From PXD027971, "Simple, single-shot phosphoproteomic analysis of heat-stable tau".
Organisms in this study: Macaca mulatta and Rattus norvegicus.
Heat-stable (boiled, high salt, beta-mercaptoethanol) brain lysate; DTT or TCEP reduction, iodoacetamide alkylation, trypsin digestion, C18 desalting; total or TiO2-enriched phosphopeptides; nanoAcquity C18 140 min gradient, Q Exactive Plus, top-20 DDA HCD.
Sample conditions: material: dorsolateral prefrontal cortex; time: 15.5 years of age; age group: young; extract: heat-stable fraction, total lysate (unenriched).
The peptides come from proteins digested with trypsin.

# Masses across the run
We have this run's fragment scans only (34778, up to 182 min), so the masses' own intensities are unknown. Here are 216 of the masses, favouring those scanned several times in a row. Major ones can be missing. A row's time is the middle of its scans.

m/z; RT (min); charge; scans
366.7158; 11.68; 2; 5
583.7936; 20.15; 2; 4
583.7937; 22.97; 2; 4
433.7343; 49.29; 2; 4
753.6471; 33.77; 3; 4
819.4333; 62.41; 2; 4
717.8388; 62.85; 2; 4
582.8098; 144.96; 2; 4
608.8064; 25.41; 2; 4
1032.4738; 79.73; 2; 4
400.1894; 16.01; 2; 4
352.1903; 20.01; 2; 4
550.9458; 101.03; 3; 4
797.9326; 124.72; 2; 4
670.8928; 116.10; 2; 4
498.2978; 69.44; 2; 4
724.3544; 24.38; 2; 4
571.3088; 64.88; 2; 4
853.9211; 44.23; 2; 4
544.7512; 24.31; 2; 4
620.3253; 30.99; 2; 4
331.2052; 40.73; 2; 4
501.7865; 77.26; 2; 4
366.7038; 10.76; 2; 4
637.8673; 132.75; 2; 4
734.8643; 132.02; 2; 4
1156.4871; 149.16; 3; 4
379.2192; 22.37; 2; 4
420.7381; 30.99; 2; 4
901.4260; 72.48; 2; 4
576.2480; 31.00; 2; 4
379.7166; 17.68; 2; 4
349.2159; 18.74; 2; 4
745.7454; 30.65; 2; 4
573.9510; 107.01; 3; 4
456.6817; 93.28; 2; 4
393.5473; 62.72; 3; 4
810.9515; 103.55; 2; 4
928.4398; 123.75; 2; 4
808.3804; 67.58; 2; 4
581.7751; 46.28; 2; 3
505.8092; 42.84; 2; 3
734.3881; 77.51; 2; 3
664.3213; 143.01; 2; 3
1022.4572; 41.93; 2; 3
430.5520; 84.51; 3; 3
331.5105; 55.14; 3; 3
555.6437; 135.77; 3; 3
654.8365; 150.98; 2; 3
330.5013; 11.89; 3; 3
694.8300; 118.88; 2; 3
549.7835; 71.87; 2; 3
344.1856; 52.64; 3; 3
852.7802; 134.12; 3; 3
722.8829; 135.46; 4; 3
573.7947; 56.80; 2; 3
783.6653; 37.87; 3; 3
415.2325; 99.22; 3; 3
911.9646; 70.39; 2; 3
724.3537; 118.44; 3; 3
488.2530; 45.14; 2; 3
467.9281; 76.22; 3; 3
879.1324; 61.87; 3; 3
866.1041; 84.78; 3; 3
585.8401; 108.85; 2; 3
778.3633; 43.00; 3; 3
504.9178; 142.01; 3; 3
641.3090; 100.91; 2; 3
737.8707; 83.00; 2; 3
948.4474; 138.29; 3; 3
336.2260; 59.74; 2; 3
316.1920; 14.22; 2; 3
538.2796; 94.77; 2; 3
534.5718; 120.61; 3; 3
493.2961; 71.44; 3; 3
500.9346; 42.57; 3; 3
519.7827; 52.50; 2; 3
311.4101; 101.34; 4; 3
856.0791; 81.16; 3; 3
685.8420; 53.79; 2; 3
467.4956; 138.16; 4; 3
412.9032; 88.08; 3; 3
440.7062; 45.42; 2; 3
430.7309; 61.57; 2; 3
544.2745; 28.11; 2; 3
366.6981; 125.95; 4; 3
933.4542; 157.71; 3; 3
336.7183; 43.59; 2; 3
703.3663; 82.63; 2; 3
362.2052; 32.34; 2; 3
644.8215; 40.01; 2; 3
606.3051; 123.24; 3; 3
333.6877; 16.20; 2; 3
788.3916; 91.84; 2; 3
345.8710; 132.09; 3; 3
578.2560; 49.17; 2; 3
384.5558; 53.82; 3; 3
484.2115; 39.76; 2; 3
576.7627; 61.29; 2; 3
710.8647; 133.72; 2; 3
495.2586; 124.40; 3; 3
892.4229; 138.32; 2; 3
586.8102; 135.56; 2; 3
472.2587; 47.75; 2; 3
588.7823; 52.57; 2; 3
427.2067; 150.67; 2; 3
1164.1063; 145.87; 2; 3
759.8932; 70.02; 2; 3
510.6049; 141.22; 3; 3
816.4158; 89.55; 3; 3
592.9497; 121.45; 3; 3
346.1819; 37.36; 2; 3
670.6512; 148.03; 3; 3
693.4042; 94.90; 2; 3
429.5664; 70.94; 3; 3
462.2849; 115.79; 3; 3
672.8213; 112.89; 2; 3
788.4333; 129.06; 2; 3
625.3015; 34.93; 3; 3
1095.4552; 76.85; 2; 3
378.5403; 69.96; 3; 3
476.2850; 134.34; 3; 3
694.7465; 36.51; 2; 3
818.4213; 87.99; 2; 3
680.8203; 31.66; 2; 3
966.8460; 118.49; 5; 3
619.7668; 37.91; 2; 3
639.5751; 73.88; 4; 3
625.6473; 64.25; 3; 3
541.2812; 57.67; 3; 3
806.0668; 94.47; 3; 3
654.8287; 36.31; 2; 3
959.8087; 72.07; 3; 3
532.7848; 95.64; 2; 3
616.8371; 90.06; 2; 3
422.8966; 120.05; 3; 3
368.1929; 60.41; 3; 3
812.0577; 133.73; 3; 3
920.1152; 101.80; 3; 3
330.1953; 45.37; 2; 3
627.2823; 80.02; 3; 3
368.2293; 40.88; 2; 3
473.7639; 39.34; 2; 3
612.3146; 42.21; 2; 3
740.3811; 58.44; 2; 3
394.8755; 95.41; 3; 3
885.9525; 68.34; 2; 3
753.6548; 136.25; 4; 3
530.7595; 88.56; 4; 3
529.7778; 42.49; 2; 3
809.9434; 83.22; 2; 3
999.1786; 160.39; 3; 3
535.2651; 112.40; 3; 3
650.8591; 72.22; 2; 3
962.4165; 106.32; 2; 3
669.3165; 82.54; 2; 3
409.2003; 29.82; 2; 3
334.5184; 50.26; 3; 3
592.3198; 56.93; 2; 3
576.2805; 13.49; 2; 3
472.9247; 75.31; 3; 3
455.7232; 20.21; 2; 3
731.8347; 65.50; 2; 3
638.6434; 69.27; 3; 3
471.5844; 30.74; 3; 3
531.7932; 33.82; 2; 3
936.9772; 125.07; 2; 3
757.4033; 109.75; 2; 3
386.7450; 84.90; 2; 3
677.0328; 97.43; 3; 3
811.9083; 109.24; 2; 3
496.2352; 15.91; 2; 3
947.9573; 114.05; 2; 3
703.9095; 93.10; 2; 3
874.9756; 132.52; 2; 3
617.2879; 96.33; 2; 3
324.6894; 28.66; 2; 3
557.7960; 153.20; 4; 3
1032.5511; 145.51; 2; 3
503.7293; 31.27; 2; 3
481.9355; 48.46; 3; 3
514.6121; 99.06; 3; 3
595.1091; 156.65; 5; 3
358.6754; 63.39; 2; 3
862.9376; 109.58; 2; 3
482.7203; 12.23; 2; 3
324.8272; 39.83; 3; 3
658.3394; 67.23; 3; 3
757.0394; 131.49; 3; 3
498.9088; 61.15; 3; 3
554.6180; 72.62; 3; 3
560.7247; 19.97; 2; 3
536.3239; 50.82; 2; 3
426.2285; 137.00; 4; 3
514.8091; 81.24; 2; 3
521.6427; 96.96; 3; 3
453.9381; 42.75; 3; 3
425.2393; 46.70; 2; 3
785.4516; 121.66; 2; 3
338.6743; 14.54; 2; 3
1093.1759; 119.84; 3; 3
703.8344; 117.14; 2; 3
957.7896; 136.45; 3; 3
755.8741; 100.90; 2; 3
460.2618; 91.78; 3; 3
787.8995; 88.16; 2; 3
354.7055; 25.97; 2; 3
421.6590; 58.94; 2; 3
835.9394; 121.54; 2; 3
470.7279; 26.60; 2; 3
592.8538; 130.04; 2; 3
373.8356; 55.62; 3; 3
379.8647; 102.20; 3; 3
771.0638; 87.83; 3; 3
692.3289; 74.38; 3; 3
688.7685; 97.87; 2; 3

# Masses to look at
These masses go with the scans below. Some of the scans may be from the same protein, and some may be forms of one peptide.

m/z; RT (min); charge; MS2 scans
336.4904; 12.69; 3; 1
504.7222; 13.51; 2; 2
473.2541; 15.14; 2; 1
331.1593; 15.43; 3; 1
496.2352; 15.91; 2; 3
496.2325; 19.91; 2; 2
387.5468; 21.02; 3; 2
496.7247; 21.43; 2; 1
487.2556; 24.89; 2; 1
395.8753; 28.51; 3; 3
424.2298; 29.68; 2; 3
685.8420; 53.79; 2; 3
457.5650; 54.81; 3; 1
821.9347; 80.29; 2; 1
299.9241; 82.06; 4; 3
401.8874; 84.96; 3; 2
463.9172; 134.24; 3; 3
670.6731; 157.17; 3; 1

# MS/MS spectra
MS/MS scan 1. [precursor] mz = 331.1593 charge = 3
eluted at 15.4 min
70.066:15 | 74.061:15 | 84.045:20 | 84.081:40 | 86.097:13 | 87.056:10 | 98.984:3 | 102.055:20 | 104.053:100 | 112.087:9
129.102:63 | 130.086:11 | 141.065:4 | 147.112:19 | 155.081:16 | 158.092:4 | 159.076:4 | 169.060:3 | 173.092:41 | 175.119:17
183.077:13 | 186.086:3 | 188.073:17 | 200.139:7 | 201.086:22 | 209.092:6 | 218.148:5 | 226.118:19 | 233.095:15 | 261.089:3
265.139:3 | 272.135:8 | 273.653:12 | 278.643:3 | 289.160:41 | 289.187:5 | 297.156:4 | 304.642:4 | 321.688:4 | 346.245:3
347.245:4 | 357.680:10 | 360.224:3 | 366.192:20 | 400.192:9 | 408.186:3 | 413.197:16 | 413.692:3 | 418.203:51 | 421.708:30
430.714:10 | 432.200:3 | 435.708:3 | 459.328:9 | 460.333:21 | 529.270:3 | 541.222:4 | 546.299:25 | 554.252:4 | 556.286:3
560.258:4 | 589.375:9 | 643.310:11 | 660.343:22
Fragment annotation:
m/z 175.12: y1
m/z 289.16: y2
m/z 418.20: y3
m/z 546.30: y4
m/z 273.65: y4^2
m/z 660.34: y5
m/z 366.19: y6^2
m/z 430.71: y7^2
m/z 261.09: b2
m/z 158.09: y1-NH3
m/z 272.14: y2-NH3
m/z 400.19: y3-H2O
m/z 529.27: y4-NH3
m/z 265.14: y4-NH3^2
m/z 643.31: y5-NH3
m/z 357.68: y6-NH3^2
m/z 421.71: y7-H2O^2
m/z 233.10: a2
m/z 173.09: int. EA-CO
m/z 183.08: int. EA-H2O
m/z 186.09: int. AN
m/z 201.09: int. EA
m/z 84.05: E-H2O immonium
m/z 84.08: K-NH3 immonium
m/z 87.06: N immonium
m/z 102.06: E immonium
m/z 104.05: M immonium
m/z 112.09: R-NH3 immonium
Peptide call: MEANKENR [99%]
Protein: Stathmin (Stmn1, P13668, Rattus norvegicus)

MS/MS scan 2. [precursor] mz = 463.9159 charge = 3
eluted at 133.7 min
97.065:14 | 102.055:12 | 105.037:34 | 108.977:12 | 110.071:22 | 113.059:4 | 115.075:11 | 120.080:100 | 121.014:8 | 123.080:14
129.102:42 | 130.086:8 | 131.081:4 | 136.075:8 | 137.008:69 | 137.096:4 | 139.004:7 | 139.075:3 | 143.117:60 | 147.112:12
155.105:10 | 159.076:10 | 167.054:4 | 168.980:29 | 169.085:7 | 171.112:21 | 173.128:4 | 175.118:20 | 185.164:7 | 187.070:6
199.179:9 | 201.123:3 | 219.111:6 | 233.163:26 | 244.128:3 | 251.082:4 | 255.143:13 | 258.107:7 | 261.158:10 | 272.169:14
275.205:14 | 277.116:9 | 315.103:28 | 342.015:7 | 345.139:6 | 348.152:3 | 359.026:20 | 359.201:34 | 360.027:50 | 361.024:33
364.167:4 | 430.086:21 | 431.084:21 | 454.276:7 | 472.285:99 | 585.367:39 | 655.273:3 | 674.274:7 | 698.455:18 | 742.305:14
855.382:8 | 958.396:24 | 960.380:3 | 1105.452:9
Fragment annotation:
m/z 175.12: y1
m/z 272.17: y2
m/z 359.20: y3
m/z 472.29: y4
m/z 585.37: y5
m/z 698.46: y6
m/z 159.08: b2
m/z 345.14: b4
m/z 255.14: y2-NH3
m/z 454.28: y4-H2O
m/z 674.27: b7-H2O
m/z 131.08: a2
m/z 258.11: int. GQ(deam)A
m/z 348.15: int. Q(deam)AF
m/z 102.06: E immonium
m/z 120.08: F immonium
Peptide call: ASGQ(deam)AFELILSPR [98%]
Protein: Stathmin (Stmn1, P13668, Rattus norvegicus)

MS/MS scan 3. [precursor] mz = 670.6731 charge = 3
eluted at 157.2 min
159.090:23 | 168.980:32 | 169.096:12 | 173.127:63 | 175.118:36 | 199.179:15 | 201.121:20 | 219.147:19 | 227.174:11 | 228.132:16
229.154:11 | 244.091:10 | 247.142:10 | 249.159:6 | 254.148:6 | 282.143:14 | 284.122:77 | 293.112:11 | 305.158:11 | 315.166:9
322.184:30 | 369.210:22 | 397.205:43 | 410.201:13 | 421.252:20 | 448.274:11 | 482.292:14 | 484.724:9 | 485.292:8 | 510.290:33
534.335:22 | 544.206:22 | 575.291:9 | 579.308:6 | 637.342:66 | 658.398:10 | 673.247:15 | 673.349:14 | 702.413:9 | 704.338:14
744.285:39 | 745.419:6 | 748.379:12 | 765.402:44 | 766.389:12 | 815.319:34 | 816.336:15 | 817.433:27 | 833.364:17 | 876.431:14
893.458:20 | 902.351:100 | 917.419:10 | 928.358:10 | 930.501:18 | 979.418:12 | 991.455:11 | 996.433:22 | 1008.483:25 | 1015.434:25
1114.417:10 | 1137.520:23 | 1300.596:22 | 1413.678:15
Fragment annotation:
m/z 175.12: y1
m/z 322.18: y2
m/z 421.25: y3
m/z 534.34: y4
m/z 637.34: y5
m/z 765.40: y6
m/z 893.46: y7
m/z 1008.48: y8
m/z 1137.52: y9
m/z 1300.60: y10
m/z 1413.68: y11
m/z 201.12: b2
m/z 369.21: b4
m/z 305.16: y2-NH3
m/z 748.38: y6-NH3
m/z 876.43: y7-NH3
m/z 991.46: y8-NH3
m/z 579.31: b6-H2O
m/z 173.13: a2
m/z 284.12: int. PAD
m/z 397.21: int. LPAD
m/z 510.29: int. PADIL
m/z 673.35: int. PADILY
Peptide call: SLPADILYEDQQCLVFR [99%]
Protein: Histidine triad nucleotide binding protein 2 (HINT2, F7GRL0)

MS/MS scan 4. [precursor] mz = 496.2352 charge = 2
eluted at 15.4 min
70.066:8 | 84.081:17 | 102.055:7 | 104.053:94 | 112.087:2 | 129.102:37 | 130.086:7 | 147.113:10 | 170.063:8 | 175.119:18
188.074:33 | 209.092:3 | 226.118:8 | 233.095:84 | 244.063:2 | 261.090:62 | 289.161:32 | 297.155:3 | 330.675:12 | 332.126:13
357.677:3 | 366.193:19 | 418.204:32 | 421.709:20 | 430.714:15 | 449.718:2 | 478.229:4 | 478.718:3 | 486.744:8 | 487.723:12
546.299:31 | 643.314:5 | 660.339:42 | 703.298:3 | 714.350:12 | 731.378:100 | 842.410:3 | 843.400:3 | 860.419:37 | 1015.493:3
Same neutral mass as scan 1, in a different charge state and at about the same time. Shared peaks include scan 1's b2, y1, y2, y3, y4, y5, y6^2 and y7^2.
Fragment annotation:
m/z 175.12: y1
m/z 289.16: y2
m/z 418.20: y3
m/z 546.30: y4
m/z 660.34: y5
m/z 330.68: y5^2
m/z 731.38: y6
m/z 366.19: y6^2
m/z 860.42: y7
m/z 430.71: y7^2
m/z 261.09: b2
m/z 332.13: b3
m/z 643.31: y5-NH3
m/z 714.35: y6-NH3
m/z 357.68: y6-NH3^2
m/z 842.41: y7-H2O
m/z 843.40: y7-NH3
m/z 421.71: y7-H2O^2
m/z 233.10: a2
m/z 487.72: prec-NH3^2
m/z 84.08: K-NH3 immonium
m/z 102.06: E immonium
m/z 104.05: M immonium
m/z 112.09: R-NH3 immonium
Peptide call: MEANKENR [99%]
Protein: Stathmin (Stmn1, P13668, Rattus norvegicus)

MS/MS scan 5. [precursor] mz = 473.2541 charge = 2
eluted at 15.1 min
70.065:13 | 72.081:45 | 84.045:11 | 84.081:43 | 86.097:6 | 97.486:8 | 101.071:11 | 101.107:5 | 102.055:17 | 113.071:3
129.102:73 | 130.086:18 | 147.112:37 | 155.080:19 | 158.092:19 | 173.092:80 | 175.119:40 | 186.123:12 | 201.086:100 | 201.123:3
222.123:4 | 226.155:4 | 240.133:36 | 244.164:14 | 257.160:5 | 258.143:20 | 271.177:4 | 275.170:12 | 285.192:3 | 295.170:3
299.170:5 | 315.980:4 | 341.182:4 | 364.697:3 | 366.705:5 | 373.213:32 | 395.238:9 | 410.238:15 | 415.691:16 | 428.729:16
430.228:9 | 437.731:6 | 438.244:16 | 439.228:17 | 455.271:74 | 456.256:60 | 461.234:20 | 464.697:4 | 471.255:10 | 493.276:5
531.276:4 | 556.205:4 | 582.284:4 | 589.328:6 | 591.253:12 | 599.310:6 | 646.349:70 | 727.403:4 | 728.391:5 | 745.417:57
Fragment annotation:
m/z 147.11: y1
m/z 275.17: y2
m/z 461.23: y4
m/z 589.33: y5
m/z 295.17: y5^2
m/z 646.35: y6
m/z 745.42: y7
m/z 373.21: y7^2
m/z 437.73: y8^2
m/z 201.09: b2
m/z 129.10: y1-H2O
m/z 130.09: y1-NH3
m/z 257.16: y2-H2O
m/z 258.14: y2-NH3
m/z 727.40: y7-H2O
m/z 728.39: y7-NH3
m/z 364.70: y7-NH3^2
m/z 428.73: y8-H2O^2
m/z 173.09: a2
m/z 186.12: int. GK
m/z 285.19: int. VGK
m/z 72.08: V immonium
m/z 84.05: E-H2O immonium
m/z 84.08: K-NH3 immonium
m/z 101.07: Q immonium
m/z 101.11: K immonium
m/z 102.06: E immonium
Peptide call: AEVGKGEQK [99%]
Protein: Neurofilament medium polypeptide (NEFM, F6XT64)

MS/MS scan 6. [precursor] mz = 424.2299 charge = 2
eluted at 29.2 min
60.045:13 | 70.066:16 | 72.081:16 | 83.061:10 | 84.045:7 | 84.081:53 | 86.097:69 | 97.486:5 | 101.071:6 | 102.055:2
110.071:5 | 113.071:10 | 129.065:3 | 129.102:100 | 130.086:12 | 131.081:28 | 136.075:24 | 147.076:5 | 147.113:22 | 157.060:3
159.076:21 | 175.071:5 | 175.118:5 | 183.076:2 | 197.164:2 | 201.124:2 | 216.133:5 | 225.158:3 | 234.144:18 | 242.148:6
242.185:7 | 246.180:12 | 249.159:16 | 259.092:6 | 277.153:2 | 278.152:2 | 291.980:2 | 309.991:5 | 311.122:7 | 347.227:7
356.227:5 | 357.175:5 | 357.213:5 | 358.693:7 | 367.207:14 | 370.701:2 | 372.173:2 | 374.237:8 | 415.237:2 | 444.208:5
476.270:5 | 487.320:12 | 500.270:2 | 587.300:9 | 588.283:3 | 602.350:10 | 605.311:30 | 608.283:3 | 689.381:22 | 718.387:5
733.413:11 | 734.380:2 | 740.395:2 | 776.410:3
Fragment annotation:
m/z 147.11: y1
m/z 246.18: y2
m/z 374.24: y3
m/z 487.32: y4
m/z 602.35: y5
m/z 689.38: y6
m/z 776.41: y7
m/z 159.08: b2
m/z 129.10: y1-H2O
m/z 130.09: y1-NH3
m/z 356.23: y3-H2O
m/z 357.21: y3-NH3
m/z 131.08: a2
m/z 357.18: int. DIQ
m/z 444.21: int. SDIQ
m/z 60.05: S immonium
m/z 72.08: V immonium
m/z 84.05: Q-NH3 immonium
m/z 84.08: K-NH3 immonium
m/z 86.10: L/I immonium
m/z 101.07: Q immonium
Peptide call: ASSDIQVK [98%]
Protein: Stathmin (Stmn1, P13668, Rattus norvegicus)

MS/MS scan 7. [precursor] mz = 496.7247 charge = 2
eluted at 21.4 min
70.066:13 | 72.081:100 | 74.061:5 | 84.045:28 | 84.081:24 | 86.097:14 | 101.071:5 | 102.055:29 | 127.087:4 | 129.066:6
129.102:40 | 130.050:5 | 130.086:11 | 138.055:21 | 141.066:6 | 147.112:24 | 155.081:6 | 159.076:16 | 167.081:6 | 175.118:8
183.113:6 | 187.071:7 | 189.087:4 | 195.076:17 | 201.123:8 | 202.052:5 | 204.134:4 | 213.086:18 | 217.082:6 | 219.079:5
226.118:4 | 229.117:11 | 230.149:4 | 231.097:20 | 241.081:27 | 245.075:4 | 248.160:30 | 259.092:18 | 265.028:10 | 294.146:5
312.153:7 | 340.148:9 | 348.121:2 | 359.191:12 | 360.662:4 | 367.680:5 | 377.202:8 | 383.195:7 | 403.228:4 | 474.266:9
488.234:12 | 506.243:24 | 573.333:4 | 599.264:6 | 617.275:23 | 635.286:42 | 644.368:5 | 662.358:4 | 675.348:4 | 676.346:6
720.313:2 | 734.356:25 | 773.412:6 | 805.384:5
Fragment annotation:
m/z 147.11: y1
m/z 248.16: y2
m/z 377.20: y3
m/z 506.24: y4
m/z 635.29: y5
m/z 734.36: y6
m/z 367.68: y6^2
m/z 259.09: b2
m/z 129.10: y1-H2O
m/z 130.09: y1-NH3
m/z 230.15: y2-H2O
m/z 359.19: y3-H2O
m/z 488.23: y4-H2O
m/z 617.28: y5-H2O
m/z 241.08: b2-H2O
m/z 340.15: b3-H2O
m/z 102.06: a1
m/z 231.10: a2
m/z 201.12: int. EV-CO
m/z 229.12: int. EV
m/z 72.08: V immonium
m/z 74.06: T immonium
m/z 84.05: E-H2O immonium
m/z 84.08: K-NH3 immonium
Peptide call: EEVEQ(deam)ETK [99%]
Protein: Neurofilament medium polypeptide (NEFM, F6XT64)

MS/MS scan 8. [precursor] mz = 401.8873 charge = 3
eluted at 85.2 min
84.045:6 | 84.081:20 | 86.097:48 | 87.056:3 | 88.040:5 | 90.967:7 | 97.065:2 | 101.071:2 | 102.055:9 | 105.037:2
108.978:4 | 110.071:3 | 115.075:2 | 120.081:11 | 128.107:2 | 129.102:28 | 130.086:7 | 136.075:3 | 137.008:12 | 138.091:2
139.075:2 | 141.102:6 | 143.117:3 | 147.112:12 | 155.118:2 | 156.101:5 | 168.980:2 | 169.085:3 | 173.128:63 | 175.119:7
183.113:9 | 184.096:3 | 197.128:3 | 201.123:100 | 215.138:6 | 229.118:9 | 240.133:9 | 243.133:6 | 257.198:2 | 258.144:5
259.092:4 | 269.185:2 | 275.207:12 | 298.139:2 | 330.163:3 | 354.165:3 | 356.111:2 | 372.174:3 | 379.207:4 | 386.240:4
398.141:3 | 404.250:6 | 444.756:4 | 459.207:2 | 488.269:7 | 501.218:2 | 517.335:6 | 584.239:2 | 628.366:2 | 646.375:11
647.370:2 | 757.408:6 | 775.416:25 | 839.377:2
Fragment annotation:
m/z 147.11: y1
m/z 275.21: y2
m/z 404.25: y3
m/z 517.34: y4
m/z 646.38: y5
m/z 775.42: y6
m/z 444.76: y7^2
m/z 488.27: y8^2
m/z 229.12: b2
m/z 129.10: y1-H2O
m/z 130.09: y1-NH3
m/z 257.20: y2-H2O
m/z 386.24: y3-H2O
m/z 628.37: y5-H2O
m/z 757.41: y6-H2O
m/z 379.21: y6-H2O^2
m/z 298.14: b3-H2O
m/z 88.04: a1
m/z 201.12: a2
m/z 215.14: int. LE-CO
m/z 243.13: int. LE
m/z 258.14: int. Q(deam)K
m/z 259.09: int. EE
m/z 330.16: int. SLE
m/z 354.17: int. LEE-H2O
m/z 372.17: int. LEE
m/z 459.21: int. SLEE
m/z 501.22: int. EEIQ(deam)
m/z 84.05: E-H2O immonium
m/z 84.08: K-NH3 immonium
m/z 86.10: L/I immonium
m/z 102.06: E immonium
Peptide call: DLSLEEIQ(deam)KK [99%]
Protein: Stathmin (Stmn1, P13668, Rattus norvegicus) (or a close relative)

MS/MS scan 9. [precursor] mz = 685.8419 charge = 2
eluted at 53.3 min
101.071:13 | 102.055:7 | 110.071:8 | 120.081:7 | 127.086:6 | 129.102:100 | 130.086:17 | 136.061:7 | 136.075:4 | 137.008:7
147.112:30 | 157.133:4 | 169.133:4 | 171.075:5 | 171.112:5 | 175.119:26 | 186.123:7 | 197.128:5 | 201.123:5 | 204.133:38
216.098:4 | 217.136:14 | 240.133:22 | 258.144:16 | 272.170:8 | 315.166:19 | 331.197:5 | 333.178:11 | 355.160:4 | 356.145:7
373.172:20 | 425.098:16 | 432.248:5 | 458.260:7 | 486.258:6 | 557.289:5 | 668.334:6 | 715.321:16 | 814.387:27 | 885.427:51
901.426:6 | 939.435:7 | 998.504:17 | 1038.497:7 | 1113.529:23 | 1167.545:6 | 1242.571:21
Fragment annotation:
m/z 147.11: y1
m/z 204.13: y2
m/z 333.18: y3
m/z 432.25: y4
m/z 715.32: y7
m/z 814.39: y8
m/z 885.43: y9
m/z 998.50: y10
m/z 1113.53: y11
m/z 1242.57: y12
m/z 258.14: b2
m/z 373.17: b3
m/z 486.26: b4
m/z 557.29: b5
m/z 939.44: b9
m/z 1038.50: b10
m/z 1167.55: b11
m/z 129.10: y1-H2O
m/z 130.09: y1-NH3
m/z 186.12: y2-H2O
m/z 315.17: y3-H2O
m/z 240.13: b2-H2O
m/z 355.16: b3-H2O
m/z 356.15: b3-NH3
m/z 458.26: a4
m/z 171.11: int. AV
m/z 102.06: E immonium
Peptide call: KEDIAVN(-nh3)GEVEGK [70%]
Protein: Neurofilament medium polypeptide (NEFM, F6XT64), if the peptide is right

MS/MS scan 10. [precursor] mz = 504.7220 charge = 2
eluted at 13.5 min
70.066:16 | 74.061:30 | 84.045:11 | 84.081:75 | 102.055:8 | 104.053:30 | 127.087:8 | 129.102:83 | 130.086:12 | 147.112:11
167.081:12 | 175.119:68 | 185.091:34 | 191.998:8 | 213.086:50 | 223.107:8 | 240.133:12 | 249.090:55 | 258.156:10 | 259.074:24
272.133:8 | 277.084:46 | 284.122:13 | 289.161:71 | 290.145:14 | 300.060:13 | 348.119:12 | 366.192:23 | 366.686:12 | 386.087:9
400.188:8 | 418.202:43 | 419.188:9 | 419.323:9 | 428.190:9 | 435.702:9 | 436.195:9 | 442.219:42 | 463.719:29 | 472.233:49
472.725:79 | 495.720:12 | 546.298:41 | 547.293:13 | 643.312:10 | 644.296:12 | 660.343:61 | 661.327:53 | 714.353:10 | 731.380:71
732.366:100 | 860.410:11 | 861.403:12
Against scan 1, this peptide measures about 16.97 Da heavier. Shared peaks include that scan's y1, y2, y3 and y4.
Fragment annotation:
m/z 175.12: y1
m/z 289.16: y2
m/z 418.20: y3
m/z 546.30: y4
m/z 661.33: y5
m/z 732.37: y6
m/z 366.69: y6^2
m/z 861.40: y7
m/z 277.08: b2
m/z 348.12: b3
m/z 272.13: y2-NH3
m/z 400.19: y3-H2O
m/z 643.31: y5-H2O
m/z 644.30: y5-NH3
m/z 714.35: y6-H2O
m/z 213.09: b2-CH4SO
m/z 259.07: b2-H2O
m/z 284.12: b3-CH4SO
m/z 249.09: a2
m/z 472.73: prec-CH4SO^2
m/z 495.72: prec-H2O^2
m/z 84.05: E-H2O immonium
m/z 84.08: K-NH3 immonium
m/z 102.06: E immonium
m/z 104.05: M immonium
Peptide call: M(ox)EAN(deam)KENR [95%]
Protein: Stathmin (Stmn1, P13668, Rattus norvegicus)

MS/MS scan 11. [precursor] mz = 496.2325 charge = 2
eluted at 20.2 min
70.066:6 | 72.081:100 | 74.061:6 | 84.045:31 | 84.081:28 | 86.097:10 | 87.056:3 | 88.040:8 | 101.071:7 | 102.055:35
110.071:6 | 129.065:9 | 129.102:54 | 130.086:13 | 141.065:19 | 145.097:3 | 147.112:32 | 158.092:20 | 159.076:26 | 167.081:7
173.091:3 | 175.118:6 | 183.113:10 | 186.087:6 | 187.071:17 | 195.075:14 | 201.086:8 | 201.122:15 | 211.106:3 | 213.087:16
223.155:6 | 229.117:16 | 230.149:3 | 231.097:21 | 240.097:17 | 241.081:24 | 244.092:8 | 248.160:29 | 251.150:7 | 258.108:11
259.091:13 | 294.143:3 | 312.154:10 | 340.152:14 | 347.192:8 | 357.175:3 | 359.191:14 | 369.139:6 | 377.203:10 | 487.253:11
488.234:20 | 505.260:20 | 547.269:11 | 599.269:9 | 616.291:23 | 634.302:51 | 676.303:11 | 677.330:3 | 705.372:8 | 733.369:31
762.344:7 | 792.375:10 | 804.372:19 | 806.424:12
Relative to scan 7, the neutral mass is about 0.98 Da lighter. Shared peaks include scan 7's b2, y1, y2 and y3. Shifted by that mass: scan 7's y4 to 505.26, y5 to 634.30, y6 to 733.37.
Fragment annotation:
m/z 147.11: y1
m/z 248.16: y2
m/z 377.20: y3
m/z 505.26: y4
m/z 634.30: y5
m/z 733.37: y6
m/z 259.09: b2
m/z 129.10: y1-H2O
m/z 130.09: y1-NH3
m/z 230.15: y2-H2O
m/z 359.19: y3-H2O
m/z 487.25: y4-H2O
m/z 488.23: y4-NH3
m/z 616.29: y5-H2O
m/z 241.08: b2-H2O
m/z 340.15: b3-H2O
m/z 102.06: a1
m/z 231.10: a2
m/z 201.12: int. EV-CO
m/z 211.11: int. EV-H2O
m/z 229.12: int. EV
m/z 240.10: int. EQ-H2O
m/z 258.11: int. EQ
m/z 357.18: int. VEQ
m/z 72.08: V immonium
m/z 74.06: T immonium
m/z 84.05: E-H2O immonium
m/z 84.08: K-NH3 immonium
m/z 101.07: Q immonium
Peptide call: EEVEQETK [99%]
Protein: Neurofilament medium polypeptide (NEFM, F6XT64)

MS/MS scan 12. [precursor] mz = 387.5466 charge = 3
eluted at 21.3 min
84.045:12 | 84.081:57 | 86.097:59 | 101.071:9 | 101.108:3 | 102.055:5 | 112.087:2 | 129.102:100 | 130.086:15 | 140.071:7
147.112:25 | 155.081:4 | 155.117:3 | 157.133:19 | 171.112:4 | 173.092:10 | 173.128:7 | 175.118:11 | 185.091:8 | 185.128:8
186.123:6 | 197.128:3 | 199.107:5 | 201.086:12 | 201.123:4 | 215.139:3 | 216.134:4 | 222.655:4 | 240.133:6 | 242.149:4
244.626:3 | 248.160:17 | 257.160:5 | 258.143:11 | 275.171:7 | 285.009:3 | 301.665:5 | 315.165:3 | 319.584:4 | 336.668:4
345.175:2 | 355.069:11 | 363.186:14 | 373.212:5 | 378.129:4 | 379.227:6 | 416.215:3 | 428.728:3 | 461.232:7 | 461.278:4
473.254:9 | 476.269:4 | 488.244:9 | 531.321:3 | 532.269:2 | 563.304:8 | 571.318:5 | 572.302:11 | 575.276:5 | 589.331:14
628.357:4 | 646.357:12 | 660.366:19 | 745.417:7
Against scan 5, this peptide measures about 215.12 Da heavier. The peaks in common include that scan's y1, y2, y4, y5, y6, y7 and y7^2. Shifted by that mass: that scan's b2 to 416.22 (b4 here).
Fragment annotation:
m/z 147.11: y1
m/z 275.17: y2
m/z 461.23: y4
m/z 589.33: y5
m/z 646.36: y6
m/z 745.42: y7
m/z 373.21: y7^2
m/z 473.25: y9^2
m/z 216.13: b2
m/z 416.22: b4
m/z 258.14: b5^2
m/z 572.30: b6
m/z 129.10: y1-H2O
m/z 130.09: y1-NH3
m/z 257.16: y2-H2O
m/z 571.32: y5-H2O
m/z 315.17: y6-NH3^2
m/z 428.73: y8-H2O^2
m/z 199.11: b2-NH3
m/z 84.05: E-H2O immonium
m/z 84.08: K-NH3 immonium
m/z 101.07: Q immonium
m/z 101.11: K immonium
m/z 102.06: E immonium
Peptide call: SKAEVGKGEQK [99%]
Protein: Neurofilament medium polypeptide (NEFM, F6XT64)

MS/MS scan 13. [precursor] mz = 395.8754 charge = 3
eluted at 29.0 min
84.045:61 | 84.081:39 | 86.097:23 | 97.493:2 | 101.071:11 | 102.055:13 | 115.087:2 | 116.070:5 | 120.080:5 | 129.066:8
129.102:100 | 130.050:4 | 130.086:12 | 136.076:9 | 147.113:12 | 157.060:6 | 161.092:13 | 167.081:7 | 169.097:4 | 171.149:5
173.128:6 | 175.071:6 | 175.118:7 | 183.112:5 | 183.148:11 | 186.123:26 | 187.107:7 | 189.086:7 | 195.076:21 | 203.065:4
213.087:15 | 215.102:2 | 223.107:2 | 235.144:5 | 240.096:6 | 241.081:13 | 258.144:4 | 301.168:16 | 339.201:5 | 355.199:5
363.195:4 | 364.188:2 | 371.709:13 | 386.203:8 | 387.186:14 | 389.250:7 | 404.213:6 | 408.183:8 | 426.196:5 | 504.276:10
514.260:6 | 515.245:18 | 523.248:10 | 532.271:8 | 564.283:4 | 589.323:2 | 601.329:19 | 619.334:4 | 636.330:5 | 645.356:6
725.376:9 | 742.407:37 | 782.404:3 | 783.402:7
Fragment annotation:
m/z 147.11: y1
m/z 404.21: y3
m/z 532.27: y4
m/z 645.36: y5
m/z 742.41: y6
m/z 371.71: y6^2
m/z 782.40: b7
m/z 129.10: y1-H2O
m/z 130.09: y1-NH3
m/z 258.14: y2-H2O
m/z 386.20: y3-H2O
m/z 387.19: y3-NH3
m/z 514.26: y4-H2O
m/z 515.25: y4-NH3
m/z 725.38: y6-NH3
m/z 363.20: y6-NH3^2
m/z 241.08: b2-H2O
m/z 426.20: b4-H2O
m/z 523.25: b5-H2O
m/z 636.33: b6-H2O
m/z 102.06: a1
m/z 339.20: int. PLQ
m/z 84.05: E-H2O immonium
m/z 84.08: K-NH3 immonium
m/z 86.10: L/I immonium
m/z 101.07: Q immonium
Peptide call: EEGKPLQQEK [99%]
Protein: Neurofilament medium polypeptide (NEFM, F6XT64)

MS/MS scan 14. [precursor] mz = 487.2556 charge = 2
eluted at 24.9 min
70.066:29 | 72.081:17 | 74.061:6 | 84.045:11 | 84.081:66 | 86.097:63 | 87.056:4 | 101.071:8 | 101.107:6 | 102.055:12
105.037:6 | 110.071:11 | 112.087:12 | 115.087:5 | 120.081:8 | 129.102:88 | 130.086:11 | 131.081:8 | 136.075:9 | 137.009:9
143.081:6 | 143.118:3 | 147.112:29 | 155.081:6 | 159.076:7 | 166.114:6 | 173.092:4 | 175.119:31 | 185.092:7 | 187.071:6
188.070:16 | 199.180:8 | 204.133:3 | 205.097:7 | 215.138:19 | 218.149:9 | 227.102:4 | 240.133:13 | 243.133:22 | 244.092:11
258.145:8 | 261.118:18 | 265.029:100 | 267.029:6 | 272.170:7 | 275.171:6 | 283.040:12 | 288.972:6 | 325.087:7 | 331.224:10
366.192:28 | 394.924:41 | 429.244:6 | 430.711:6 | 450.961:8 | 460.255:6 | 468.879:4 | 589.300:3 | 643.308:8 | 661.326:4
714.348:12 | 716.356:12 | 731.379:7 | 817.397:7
Fragment annotation:
m/z 175.12: y1
m/z 331.22: y2
m/z 460.26: y3
m/z 589.30: y4
m/z 731.38: y6
m/z 366.19: y6^2
m/z 430.71: y7^2
m/z 243.13: b2
m/z 643.31: y5-NH3
m/z 714.35: y6-NH3
m/z 215.14: a2
m/z 84.05: E-H2O immonium
m/z 86.10: L/I immonium
m/z 102.06: E immonium
m/z 112.09: R-NH3 immonium
Peptide call: LEAAEERR [99%]
Protein: Stathmin (Stmn1, P13668, Rattus norvegicus) (or a close relative)

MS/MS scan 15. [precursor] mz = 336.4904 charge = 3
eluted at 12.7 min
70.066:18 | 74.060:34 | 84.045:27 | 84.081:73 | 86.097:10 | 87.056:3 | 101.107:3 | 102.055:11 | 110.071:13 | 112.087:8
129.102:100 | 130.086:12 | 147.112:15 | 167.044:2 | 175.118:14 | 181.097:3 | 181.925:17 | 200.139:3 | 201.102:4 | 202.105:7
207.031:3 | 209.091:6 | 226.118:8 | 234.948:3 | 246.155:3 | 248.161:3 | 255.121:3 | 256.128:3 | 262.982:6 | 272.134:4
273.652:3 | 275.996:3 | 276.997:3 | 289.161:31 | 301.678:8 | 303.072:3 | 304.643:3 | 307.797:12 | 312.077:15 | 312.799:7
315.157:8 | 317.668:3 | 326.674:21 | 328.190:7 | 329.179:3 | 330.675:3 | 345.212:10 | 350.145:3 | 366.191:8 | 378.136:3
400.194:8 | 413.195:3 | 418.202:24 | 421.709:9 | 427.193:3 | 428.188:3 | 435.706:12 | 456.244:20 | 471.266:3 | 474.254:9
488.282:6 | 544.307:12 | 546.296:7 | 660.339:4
Against scan 10, this peptide measures about 0.98 Da lighter. Recurring here: scan 10's y1, y2, y3 and y4. Moved by the same mass, divided by the ion's charge: that scan's y5 to 660.34, y6^2 to 366.19.
Fragment annotation:
m/z 175.12: y1
m/z 289.16: y2
m/z 418.20: y3
m/z 546.30: y4
m/z 273.65: y4^2
m/z 660.34: y5
m/z 330.68: y5^2
m/z 366.19: y6^2
m/z 272.13: y2-NH3
m/z 400.19: y3-H2O
m/z 421.71: y7-H2O^2
m/z 315.16: prec-CH4SO^3
m/z 84.05: E-H2O immonium
m/z 84.08: K-NH3 immonium
m/z 87.06: N immonium
m/z 101.11: K immonium
m/z 102.06: E immonium
m/z 112.09: R-NH3 immonium
Peptide call: M(ox)EANKENR [95%]
Protein: Stathmin (Stmn1, P13668, Rattus norvegicus)

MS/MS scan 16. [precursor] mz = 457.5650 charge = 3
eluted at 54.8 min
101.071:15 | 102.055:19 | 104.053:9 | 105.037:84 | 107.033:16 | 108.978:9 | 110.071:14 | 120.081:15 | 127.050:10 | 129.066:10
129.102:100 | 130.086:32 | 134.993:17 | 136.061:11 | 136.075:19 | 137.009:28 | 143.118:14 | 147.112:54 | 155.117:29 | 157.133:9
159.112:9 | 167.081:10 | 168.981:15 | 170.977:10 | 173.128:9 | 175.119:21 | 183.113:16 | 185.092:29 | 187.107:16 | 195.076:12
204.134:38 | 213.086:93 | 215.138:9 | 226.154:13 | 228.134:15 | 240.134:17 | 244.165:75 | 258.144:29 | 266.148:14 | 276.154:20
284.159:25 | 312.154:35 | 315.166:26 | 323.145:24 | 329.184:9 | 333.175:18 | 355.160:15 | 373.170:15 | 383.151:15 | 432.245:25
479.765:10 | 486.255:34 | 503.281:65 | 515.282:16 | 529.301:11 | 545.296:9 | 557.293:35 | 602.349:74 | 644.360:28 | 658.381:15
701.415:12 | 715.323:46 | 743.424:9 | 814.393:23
Fragment annotation:
m/z 147.11: y1
m/z 204.13: y2
m/z 333.18: y3
m/z 432.25: y4
m/z 715.32: y7
m/z 814.39: y8
m/z 258.14: b2
m/z 373.17: b3
m/z 486.26: b4
m/z 557.29: b5
m/z 129.10: y1-H2O
m/z 130.09: y1-NH3
m/z 187.11: y2-NH3
m/z 315.17: y3-H2O
m/z 240.13: b2-H2O
m/z 355.16: b3-H2O
m/z 102.06: E immonium
Peptide call: KEDIAVN(-nh3)GEVEGK [70%]
Protein: Neurofilament medium polypeptide (NEFM, F6XT64), if the peptide is right

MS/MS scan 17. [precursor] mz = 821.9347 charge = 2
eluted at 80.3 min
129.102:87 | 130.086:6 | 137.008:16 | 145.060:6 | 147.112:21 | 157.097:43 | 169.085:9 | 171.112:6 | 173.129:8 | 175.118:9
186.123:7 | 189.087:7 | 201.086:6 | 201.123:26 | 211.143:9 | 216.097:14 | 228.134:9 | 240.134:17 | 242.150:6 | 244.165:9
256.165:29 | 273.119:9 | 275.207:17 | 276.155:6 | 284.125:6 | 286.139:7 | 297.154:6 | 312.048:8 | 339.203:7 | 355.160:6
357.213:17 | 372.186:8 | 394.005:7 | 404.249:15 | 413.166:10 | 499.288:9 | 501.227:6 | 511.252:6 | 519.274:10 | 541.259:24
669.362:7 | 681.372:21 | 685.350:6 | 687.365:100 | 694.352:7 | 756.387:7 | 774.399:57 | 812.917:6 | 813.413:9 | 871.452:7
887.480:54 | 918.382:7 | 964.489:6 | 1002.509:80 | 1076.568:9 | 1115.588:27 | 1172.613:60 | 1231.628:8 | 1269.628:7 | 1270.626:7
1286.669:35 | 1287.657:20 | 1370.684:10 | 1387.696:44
Fragment annotation:
m/z 147.11: y1
m/z 275.21: y2
m/z 404.25: y3
m/z 519.27: y4
m/z 687.37: y6
m/z 774.40: y7
m/z 887.48: y8
m/z 1002.51: y9
m/z 1115.59: y10
m/z 1172.61: y11
m/z 1387.70: y13
m/z 694.35: y13^2
m/z 157.10: b2
m/z 256.17: b3
m/z 357.21: b4
m/z 756.39: b8
m/z 130.09: y1-NH3
m/z 669.36: y6-H2O
m/z 1269.63: y12-NH3
m/z 1370.68: y13-NH3
m/z 685.35: y13-H2O^2
m/z 339.20: b4-H2O
m/z 511.25: b6-NH3
m/z 129.10: a2
m/z 813.41: prec-NH3^2
m/z 171.11: int. GL
m/z 173.13: int. VT-CO
m/z 201.12: int. VT
m/z 216.10: int. TN
m/z 273.12: int. TNG
m/z 284.13: int. PAD
m/z 286.14: int. GLD
m/z 372.19: int. VTNG
m/z 413.17: int. PADE
m/z 541.26: int. PADEK
m/z 1270.63: y12-NH3+i
Peptide call: GVVTNGLDLSPADEKK [99%]
Protein: Neurofilament medium polypeptide (NEFM, F6XT64)

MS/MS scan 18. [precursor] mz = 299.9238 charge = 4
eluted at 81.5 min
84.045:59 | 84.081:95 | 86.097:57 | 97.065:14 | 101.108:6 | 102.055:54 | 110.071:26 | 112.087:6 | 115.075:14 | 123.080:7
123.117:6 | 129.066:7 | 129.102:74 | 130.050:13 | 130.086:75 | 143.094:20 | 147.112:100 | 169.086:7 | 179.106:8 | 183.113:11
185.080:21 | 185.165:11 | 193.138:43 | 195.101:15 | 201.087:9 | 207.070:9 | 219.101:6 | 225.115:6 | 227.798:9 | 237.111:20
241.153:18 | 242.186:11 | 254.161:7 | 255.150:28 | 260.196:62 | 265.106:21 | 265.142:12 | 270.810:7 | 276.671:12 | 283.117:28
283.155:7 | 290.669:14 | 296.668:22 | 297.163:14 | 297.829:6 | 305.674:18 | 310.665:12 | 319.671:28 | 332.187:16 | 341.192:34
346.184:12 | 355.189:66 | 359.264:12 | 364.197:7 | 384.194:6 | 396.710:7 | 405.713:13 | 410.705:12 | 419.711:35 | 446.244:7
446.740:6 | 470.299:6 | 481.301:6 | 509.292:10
Fragment annotation:
m/z 147.11: y1
m/z 260.20: y2
m/z 359.26: y3
m/z 509.29: b4
m/z 255.15: b4^2
m/z 319.67: b5^2
m/z 355.19: b6^2
m/z 419.71: b7^2
m/z 129.10: y1-H2O
m/z 130.09: y1-NH3
m/z 242.19: y2-H2O
m/z 470.30: y4-H2O
m/z 310.67: b5-H2O^2
m/z 346.18: b6-H2O^2
m/z 410.71: b7-H2O^2
m/z 481.30: a4
m/z 84.05: E-H2O immonium
m/z 84.08: K-NH3 immonium
m/z 86.10: L/I immonium
m/z 101.11: K immonium
m/z 102.06: E immonium
m/z 110.07: H immonium
m/z 112.09: R-NH3 immonium
Peptide call: RKSHEAEVLK [99%]
Protein: Stathmin (Stmn1, P13668, Rattus norvegicus)

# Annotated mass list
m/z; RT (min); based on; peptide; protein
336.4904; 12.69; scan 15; M(ox)EANKENR; Stmn1
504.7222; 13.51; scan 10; M(ox)EAN(deam)KENR; Stmn1
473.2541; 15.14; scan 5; AEVGKGEQK; NEFM
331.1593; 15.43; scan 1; MEANKENR; Stmn1
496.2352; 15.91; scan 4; MEANKENR; Stmn1
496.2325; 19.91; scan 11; EEVEQETK; NEFM
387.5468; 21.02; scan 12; SKAEVGKGEQK; NEFM
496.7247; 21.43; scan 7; EEVEQ(deam)ETK; NEFM
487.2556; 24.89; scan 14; LEAAEERR; Stmn1 (or a close relative)
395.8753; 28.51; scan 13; EEGKPLQQEK; NEFM
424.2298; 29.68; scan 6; ASSDIQVK; Stmn1
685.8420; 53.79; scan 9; KEDIAVN(-nh3)GEVEGK (uncertain); NEFM, if the peptide is right
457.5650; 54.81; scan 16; KEDIAVN(-nh3)GEVEGK (uncertain); NEFM, if the peptide is right
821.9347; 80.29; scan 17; GVVTNGLDLSPADEKK; NEFM
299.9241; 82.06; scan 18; RKSHEAEVLK; Stmn1
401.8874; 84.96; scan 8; DLSLEEIQ(deam)KK; Stmn1 (or a close relative)
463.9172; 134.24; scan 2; ASGQ(deam)AFELILSPR; Stmn1
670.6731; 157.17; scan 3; SLPADILYEDQQCLVFR; HINT2

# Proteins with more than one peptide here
- Scans 1, 2, 4, 6, 8, 10, 14, 15 and 18: 6 peptides of Stathmin (Stmn1, P13668, Rattus norvegicus). These scans cover residues 2-9, 15-27, 44-70 and 105-112 of its 149 residues. 2 of the peptides could also come from a close relative.
- Scans 5, 7, 11, 12, 13 and 17: 5 peptides of Neurofilament medium polypeptide (NEFM, F6XT64). These scans cover residues 695-705, 766-775, 813-820 and 831-846 of its 919 residues. Scans 9 and 16 may belong here too.